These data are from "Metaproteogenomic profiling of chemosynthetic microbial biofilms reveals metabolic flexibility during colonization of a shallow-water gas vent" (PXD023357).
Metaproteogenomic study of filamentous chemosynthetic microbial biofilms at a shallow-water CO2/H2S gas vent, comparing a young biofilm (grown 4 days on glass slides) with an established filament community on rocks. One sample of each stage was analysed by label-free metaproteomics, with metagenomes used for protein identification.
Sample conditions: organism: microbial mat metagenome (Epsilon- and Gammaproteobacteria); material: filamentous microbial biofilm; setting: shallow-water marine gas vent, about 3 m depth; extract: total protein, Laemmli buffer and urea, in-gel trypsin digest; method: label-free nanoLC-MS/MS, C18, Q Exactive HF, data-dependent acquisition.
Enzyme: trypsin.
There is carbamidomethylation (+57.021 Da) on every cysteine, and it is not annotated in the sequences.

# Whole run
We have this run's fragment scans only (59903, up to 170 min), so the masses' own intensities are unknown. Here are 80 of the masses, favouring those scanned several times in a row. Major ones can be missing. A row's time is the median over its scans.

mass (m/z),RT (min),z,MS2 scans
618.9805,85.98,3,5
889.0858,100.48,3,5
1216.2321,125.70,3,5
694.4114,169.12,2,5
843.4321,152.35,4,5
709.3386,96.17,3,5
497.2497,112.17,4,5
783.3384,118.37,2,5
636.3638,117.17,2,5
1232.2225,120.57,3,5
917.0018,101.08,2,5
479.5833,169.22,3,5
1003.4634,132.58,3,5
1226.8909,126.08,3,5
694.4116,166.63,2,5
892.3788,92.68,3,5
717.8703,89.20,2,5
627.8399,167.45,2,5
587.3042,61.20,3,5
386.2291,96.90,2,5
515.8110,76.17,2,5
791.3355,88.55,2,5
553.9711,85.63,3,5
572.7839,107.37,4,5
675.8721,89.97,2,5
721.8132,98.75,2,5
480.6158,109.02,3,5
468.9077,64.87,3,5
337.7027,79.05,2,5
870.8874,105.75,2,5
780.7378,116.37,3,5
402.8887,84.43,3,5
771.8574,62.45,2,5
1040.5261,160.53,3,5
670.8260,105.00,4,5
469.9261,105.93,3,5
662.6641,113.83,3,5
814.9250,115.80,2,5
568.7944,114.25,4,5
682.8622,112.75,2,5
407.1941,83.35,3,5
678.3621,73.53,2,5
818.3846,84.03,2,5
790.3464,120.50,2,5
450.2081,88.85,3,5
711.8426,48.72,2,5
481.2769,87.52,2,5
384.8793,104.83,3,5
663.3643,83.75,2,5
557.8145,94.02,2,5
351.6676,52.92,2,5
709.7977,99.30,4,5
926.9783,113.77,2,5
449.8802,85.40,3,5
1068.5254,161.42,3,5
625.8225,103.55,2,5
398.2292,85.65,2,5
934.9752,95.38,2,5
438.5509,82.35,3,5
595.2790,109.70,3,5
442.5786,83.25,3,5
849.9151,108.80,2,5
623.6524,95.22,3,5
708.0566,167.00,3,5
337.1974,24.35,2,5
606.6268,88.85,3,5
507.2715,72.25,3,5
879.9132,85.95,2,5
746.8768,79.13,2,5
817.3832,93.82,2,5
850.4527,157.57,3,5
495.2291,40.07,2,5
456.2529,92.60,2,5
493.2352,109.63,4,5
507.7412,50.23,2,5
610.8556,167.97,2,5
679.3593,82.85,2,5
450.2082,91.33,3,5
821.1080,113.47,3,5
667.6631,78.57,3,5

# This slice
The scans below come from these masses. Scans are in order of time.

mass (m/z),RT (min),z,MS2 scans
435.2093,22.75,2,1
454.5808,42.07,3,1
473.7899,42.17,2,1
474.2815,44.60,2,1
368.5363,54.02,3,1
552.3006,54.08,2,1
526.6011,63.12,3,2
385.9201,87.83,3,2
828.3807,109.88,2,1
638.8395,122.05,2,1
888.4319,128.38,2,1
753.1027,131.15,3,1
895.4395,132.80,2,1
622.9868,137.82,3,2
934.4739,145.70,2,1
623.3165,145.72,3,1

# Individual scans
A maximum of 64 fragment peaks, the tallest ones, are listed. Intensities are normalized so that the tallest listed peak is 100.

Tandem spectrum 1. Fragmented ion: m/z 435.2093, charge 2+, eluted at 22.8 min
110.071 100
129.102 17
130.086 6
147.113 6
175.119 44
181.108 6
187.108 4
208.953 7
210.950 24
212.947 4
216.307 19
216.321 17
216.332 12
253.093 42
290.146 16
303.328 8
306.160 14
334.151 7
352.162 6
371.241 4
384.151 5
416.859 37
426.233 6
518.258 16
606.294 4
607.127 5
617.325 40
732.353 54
Fragment matches:
110.071: immonium H
732.353: y6
175.119: y1
253.093: b2
617.325: y5
290.146: y2
518.258: y4
334.151: b3-H2O
352.162: b3
What it could be:
- HDVVEDR [very high, 98%]

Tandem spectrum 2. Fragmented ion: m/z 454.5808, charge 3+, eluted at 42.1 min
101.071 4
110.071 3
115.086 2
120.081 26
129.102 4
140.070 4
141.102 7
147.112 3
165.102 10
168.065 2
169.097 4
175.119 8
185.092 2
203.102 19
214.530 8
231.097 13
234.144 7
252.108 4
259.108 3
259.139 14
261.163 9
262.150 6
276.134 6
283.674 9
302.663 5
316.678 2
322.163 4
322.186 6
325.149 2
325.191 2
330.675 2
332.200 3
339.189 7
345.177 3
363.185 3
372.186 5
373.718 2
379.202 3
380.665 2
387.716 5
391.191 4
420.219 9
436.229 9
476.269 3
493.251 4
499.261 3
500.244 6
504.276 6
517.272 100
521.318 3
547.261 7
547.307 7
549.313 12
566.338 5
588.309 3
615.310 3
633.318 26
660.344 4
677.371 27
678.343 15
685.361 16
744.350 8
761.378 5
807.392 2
Fragment matches:
517.272: y5
677.371: b6
685.361: y7
259.139: y5^2+
549.313: b5
436.229: b4
420.219: y4
175.119: y1
141.102: int. PA-CO
339.189: b6^2+
500.244: y5-NH3
322.186: b3
387.716: b7^2+
169.097: int. PA
660.344: b6-NH3
493.251: int. HNLQ
101.071: immonium Q
252.108: int. HN
588.309: y6
110.071: immonium H
521.318: a5
499.261: y5-H2O
379.202: b7-NH3^2+
330.675: b6-NH3^2+
What it could be:
- ALHNLQPAPGSTR [very high, 99%]

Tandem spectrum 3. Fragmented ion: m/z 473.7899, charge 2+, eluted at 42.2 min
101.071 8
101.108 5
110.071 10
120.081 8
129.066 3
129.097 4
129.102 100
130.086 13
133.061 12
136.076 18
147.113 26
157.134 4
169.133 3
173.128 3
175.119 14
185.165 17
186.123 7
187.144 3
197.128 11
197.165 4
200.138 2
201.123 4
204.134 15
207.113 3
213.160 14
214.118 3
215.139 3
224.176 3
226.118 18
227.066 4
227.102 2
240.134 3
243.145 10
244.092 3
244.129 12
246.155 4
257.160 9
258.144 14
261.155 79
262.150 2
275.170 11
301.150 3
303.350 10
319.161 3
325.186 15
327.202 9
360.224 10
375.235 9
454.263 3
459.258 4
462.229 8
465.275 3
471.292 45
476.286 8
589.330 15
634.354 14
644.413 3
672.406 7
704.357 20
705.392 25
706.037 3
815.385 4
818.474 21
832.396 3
Fragment matches:
129.102: y1-H2O
471.292: y4
147.113: y1
705.392: y6
818.474: y7
136.076: immonium Y
325.186: int. PVQ
258.144: y2-NH3
634.354: y5
130.086: y1-NH3
275.170: y2
257.160: y2-H2O
476.286: b4
101.071: immonium Q
672.406: b6
101.108: a1
459.258: b4-NH3
454.263: y4-NH3
644.413: a6
465.275: precursor-NH3^2+
224.176: b2-H2O
What it could be:
- KLAYPVQK [high, 95%]

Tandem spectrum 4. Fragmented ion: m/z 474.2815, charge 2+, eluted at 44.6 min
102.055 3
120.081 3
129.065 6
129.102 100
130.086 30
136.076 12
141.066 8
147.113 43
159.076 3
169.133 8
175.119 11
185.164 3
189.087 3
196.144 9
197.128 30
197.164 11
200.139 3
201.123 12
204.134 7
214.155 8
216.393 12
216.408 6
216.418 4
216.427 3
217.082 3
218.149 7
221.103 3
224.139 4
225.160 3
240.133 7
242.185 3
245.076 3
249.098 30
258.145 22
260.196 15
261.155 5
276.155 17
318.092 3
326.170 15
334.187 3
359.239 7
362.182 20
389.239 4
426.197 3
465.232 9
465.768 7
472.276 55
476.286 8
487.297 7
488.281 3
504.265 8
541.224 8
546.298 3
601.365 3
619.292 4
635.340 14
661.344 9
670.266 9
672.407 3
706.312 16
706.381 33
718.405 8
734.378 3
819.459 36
Fragment matches:
129.102: y1-H2O
472.276: y4
147.113: y1
819.459: y7
706.381: y6
130.086: y1-NH3
258.145: y2-H2O
276.155: y2
326.170: int. PVE
635.340: y5
136.076: immonium Y
476.286: b4
465.768: precursor-NH3^2+
102.055: immonium E
242.185: b2
672.407: b6
225.160: b2-NH3
What it could be:
- KLAYPVEK [high, 85%]

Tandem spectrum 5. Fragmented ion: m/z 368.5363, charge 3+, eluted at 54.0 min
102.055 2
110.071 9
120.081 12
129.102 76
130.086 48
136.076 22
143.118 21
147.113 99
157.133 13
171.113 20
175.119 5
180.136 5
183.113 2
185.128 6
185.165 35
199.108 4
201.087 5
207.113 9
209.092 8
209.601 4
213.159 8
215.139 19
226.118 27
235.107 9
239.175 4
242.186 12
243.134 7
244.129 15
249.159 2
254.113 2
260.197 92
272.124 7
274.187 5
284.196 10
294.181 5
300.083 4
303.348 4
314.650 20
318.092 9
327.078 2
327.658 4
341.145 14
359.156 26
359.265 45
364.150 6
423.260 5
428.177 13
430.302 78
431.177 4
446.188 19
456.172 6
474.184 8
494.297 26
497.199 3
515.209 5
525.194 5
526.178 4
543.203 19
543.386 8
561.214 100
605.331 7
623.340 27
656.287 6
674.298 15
Fragment matches:
561.214: b5
147.113: y1
260.197: y2
430.302: y4
129.102: y1-H2O
130.086: y1-NH3
359.265: y3
185.165: int. VI-CO
226.118: b2-H2O
359.156: b3
143.118: int. AV-CO
171.113: int. AV
446.188: b4
543.203: b5-H2O
244.129: b2
674.298: b6
341.145: b3-H2O
428.177: b4-H2O
157.133: int. LA-CO
242.186: y2-H2O
284.196: int. LAV
318.092: int. DSD
213.159: int. VI
543.386: y5
656.287: b6-H2O
185.128: int. LA
180.136: y3^2+
431.177: int. DSDL
300.083: int. DSD-H2O
What it could be:
- DKDSDLAVIK [very high, 99%]

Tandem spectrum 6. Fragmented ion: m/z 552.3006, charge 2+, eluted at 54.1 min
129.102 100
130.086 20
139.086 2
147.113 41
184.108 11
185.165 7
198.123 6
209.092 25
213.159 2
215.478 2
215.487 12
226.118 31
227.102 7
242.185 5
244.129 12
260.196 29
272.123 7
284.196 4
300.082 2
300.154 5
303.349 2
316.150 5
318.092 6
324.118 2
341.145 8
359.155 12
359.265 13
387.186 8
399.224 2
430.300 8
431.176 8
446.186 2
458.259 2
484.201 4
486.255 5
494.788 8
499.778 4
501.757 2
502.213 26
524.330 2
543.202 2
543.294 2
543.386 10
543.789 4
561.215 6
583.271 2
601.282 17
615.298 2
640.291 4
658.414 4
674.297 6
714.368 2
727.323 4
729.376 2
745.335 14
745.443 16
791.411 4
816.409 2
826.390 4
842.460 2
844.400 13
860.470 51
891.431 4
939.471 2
Same neutral mass as scan 5, at another charge and at about the same time. Shared peaks include that scan's b4, b5, b6, y1, y2, y3, y4 and y5.
Fragment matches:
129.102: y1-H2O
860.470: y8
147.113: y1
226.118: b2-H2O
260.196: y2
130.086: y1-NH3
745.443: y7
745.335: b7
359.265: y3
844.400: b8
244.129: b2
359.155: b3
543.386: y5
431.176: int. DSDL
494.788: y9^2+
387.186: int. SDLA
341.145: b3-H2O
430.300: y4
185.165: int. VI-CO
227.102: b2-NH3
674.297: b6
318.092: int. DSD
561.215: b5
316.150: int. SDL
300.154: int. DLA
242.185: y2-H2O
543.789: precursor-NH3^2+
284.196: int. LAV
826.390: b8-H2O
727.323: b7-H2O
658.414: y6
300.082: int. DSD-H2O
543.294: precursor-H2O^2+
446.186: b4
816.409: a8
213.159: int. VI
399.224: int. DLAV
842.460: y8-H2O
543.202: b5-H2O
939.471: b9-H2O
What it could be:
- DKDSDLAVIK [very high, 99%]

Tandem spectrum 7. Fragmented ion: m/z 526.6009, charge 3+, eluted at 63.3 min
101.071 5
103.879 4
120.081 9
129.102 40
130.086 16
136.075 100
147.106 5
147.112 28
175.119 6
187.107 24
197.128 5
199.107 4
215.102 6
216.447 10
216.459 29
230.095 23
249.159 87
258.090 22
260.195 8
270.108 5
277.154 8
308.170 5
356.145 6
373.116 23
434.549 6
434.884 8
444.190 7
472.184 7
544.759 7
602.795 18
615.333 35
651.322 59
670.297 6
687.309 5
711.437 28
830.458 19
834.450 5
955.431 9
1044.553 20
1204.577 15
Fragment matches:
136.075: immonium Y
249.159: a2
651.322: y11^2+
129.102: y1-H2O
615.333: y5
147.112: y1
187.107: int. VS
230.095: int. PC-CO
373.116: int. PCD
258.090: int. PC
1044.553: y9
830.458: y7
602.795: y10^2+
130.086: y1-NH3
1204.577: y10
277.154: b2
260.195: y2
434.884: y11^3+ 13C
472.184: int. PCDV
215.102: int. DV
356.145: int. PEE
434.549: y11^3+
687.309: int. PCDVSK
308.170: y5^2+
What it could be:
- LYPCDVSKPEEIK [very high, 99%]

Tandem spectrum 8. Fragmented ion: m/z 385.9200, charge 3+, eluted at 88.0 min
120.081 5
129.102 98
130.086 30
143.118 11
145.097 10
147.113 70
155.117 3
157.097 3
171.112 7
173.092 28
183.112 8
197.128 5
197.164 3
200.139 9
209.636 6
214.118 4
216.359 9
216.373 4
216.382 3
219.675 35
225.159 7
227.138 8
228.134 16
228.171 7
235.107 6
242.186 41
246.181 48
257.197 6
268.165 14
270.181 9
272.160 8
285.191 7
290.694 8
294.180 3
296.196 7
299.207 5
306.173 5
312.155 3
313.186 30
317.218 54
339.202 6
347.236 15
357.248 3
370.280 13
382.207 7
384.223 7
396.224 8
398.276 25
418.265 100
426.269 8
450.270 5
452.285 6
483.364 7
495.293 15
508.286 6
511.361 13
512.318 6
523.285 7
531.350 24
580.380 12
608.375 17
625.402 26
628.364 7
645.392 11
Fragment matches:
418.265: y4
129.102: y1-H2O
147.113: y1
317.218: y3
246.181: y2
242.186: b2
130.086: y1-NH3
173.092: int. TA
625.402: b6
398.276: b4
531.350: y5
608.375: b6-NH3
228.134: int. LN
511.361: b5
370.280: a4
143.118: int. AV-CO
645.392: y6
145.097: int. TA-CO
270.181: int. GVL
200.139: int. LN-CO
272.160: int. TAV
285.191: int. KGV
225.159: b2-NH3
483.364: a5
384.223: int. GVLN
228.171: y2-H2O
628.364: y6-NH3
171.112: int. AV
209.636: y4^2+
299.207: b3
157.097: int. GV
What it could be:
- LKGVLNITAVK [very high, 99%]

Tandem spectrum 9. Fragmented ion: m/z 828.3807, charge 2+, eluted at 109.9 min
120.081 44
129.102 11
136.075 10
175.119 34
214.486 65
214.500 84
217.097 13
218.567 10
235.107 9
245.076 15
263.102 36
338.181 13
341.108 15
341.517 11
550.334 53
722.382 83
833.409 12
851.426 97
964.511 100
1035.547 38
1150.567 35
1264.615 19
Fragment matches: -
What it could be: unidentified

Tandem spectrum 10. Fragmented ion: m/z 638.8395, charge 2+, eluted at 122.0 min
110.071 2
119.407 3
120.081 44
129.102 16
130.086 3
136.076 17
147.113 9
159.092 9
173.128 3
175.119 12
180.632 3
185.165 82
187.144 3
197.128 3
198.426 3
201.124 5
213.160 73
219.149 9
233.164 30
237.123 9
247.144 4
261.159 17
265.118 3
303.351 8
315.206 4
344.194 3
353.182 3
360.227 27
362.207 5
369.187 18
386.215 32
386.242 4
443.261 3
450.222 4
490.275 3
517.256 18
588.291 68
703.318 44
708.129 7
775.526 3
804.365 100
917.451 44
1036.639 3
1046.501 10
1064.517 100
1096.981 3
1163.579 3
Fragment matches:
804.365: y7
1064.517: y9
185.165: a2
213.160: b2
588.291: y5
703.318: y6
120.081: immonium F
917.451: y8
386.215: y3
233.164: int. FL-CO
360.227: b3
517.256: y4
369.187: y3-NH3
261.159: int. FL
175.119: y1
1046.501: y9-H2O
219.149: int. VF-CO
362.207: int. FLT
247.144: int. VF
450.222: y8-H2O^2+
1163.579: y10
344.194: int. FLT-H2O
What it could be:
- IVFLTDAMPNR [very high, 99%]

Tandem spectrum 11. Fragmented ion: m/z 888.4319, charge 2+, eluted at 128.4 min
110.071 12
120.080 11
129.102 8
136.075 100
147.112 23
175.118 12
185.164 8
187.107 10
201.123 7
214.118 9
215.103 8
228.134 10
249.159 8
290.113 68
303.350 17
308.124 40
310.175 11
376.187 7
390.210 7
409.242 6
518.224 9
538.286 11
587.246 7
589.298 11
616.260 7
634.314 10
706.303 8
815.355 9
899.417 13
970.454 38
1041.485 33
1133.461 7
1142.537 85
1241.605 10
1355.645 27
Fragment matches:
136.075: immonium Y
1142.537: y10
290.113: b3-H2O
308.124: b3
970.454: y8
1041.485: y9
1355.645: y12
147.112: y1
899.417: y7
538.286: y4
310.175: y2
228.134: int. LN
1241.605: y11
634.314: b6
518.224: b5-NH3
214.118: int. NV
129.102: y1-H2O
201.123: int. VT
409.242: y3
What it could be:
- GSYLNVTAATMEEVYK [very high, 99%]

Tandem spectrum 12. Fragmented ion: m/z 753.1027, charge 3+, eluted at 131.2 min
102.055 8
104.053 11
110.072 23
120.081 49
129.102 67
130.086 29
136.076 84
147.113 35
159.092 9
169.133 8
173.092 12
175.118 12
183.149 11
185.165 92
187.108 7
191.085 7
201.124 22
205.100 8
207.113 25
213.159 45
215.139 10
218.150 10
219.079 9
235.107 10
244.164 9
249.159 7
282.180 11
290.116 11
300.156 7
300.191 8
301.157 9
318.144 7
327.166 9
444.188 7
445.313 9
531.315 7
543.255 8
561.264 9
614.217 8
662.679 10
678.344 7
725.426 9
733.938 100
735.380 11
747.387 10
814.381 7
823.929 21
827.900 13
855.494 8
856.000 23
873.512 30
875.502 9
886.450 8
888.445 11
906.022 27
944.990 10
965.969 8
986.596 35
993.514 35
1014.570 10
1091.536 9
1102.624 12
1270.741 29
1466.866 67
Fragment matches:
733.938: y14^2+
185.165: a2
1466.866: y14
129.102: y1-H2O
120.081: immonium F
213.159: b2
147.113: y1
986.596: y9
873.512: y8
130.086: y1-NH3
1270.741: y12
906.022: y18^2+
207.113: int. SF-CO
201.124: int. LS
282.180: b3-H2O
215.139: int. IT
235.107: int. SF
445.313: y4
725.426: y14-NH3^2+
300.191: b3
855.494: y17^2+
187.108: int. SV
What it could be:
- VLSFTGSVPVGNIITQQAGIKK [high, 90%]

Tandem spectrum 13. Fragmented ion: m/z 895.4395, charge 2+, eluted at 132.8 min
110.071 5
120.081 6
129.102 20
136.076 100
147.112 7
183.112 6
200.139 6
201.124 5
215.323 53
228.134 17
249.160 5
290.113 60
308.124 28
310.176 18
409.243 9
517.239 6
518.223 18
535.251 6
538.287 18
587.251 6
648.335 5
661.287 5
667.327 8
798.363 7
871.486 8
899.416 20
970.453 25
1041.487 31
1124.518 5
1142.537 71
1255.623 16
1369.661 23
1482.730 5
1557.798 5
Fragment matches: -
What it could be: no confident match

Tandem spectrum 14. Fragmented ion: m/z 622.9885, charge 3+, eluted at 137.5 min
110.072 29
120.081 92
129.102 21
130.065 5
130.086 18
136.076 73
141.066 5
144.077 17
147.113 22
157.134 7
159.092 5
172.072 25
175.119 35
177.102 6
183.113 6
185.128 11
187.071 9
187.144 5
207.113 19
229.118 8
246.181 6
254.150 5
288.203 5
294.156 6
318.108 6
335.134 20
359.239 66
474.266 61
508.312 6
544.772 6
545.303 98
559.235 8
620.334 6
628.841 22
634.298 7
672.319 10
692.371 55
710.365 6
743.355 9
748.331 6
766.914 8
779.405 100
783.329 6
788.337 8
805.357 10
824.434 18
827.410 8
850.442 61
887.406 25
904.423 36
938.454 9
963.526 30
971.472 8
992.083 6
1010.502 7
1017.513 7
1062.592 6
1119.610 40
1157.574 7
Fragment matches:
120.081: immonium F
136.076: immonium Y
1119.610: y11
904.423: b8
175.119: y1
963.526: y9
110.072: immonium H
172.072: b2
887.406: b8-NH3
628.841: y12^2+
335.134: b3
144.077: a2
805.357: b7
766.914: y14^2+
788.337: b7-NH3
1062.592: y10
294.156: int. HGV
318.108: b3-NH3
620.334: y12-NH3^2+
748.331: b6
710.365: y13^2+
288.203: y2
What it could be:
- NGYLYHGVVAAFAESLR [very high, 99%]

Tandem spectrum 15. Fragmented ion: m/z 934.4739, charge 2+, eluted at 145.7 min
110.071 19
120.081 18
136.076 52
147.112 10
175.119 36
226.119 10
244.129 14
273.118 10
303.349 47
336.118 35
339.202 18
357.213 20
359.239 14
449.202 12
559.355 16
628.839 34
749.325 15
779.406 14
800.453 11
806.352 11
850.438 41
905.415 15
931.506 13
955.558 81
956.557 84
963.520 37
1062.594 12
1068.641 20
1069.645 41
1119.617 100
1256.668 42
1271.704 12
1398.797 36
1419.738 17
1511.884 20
Against scan 14, the neutral mass is about 0.99 Da heavier. Shared peaks include scan 14's y1, y9, y10, y11 and y12^2+. Shifted by that mass: scan 14's b3 to 336.118, b6 to 749.325, b7 to 806.352, b8 to 905.415.
Fragment matches:
1119.617: y11
136.076: immonium Y
1256.668: y12
963.520: y9
175.119: y1
336.118: b3
628.839: y12^2+
110.071: immonium H
120.081: immonium F
1419.738: y13
749.325: b6
905.415: b8
449.202: b4
1062.594: y10
806.352: b7
What it could be:
- N[+0.9840]GYLYHGVVAAFAESLR [high, 85%]

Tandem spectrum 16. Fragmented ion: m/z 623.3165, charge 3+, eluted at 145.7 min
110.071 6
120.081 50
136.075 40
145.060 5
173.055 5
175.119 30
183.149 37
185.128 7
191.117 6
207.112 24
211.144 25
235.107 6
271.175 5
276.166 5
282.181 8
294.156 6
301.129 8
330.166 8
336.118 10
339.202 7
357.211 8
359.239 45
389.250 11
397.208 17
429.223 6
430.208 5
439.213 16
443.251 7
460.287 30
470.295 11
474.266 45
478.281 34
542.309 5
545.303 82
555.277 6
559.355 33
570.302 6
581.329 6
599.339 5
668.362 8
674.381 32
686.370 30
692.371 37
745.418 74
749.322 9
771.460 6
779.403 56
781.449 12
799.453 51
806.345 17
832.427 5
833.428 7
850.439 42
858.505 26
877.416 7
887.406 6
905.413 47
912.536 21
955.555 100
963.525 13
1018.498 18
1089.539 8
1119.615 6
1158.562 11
Same neutral mass as scan 15, at another charge and at about the same time. Shared peaks include that scan's b3, b6, b7, b8, y1, y9 and y11.
Fragment matches:
120.081: immonium F
905.413: b8
136.075: immonium Y
175.119: y1
806.345: b7
963.525: y9
336.118: b3
749.322: b6
330.166: int. ESL
877.416: a8
110.071: immonium H
294.156: int. HGV
1119.615: y11
887.406: b8-H2O
145.060: a2
271.175: y2-NH3
173.055: b2
What it could be:
- N[+0.9840]GYLYHGVVAAFAESLR [moderate, 65%]

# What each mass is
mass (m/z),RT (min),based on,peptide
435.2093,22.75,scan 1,HDVVEDR
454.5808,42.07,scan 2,ALHNLQPAPGSTR
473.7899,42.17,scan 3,KLAYPVQK
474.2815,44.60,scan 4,KLAYPVEK
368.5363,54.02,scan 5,DKDSDLAVIK
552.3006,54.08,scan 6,DKDSDLAVIK
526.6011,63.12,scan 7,LYPCDVSKPEEIK
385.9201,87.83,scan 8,LKGVLNITAVK
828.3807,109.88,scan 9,unassigned
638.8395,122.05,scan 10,IVFLTDAMPNR
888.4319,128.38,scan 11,GSYLNVTAATMEEVYK
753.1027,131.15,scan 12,VLSFTGSVPVGNIITQQAGIKK
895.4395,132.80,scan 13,unassigned
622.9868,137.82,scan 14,NGYLYHGVVAAFAESLR
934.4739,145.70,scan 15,N[+0.9840]GYLYHGVVAAFAESLR
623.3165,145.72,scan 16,N[+0.9840]GYLYHGVVAAFAESLR (uncertain)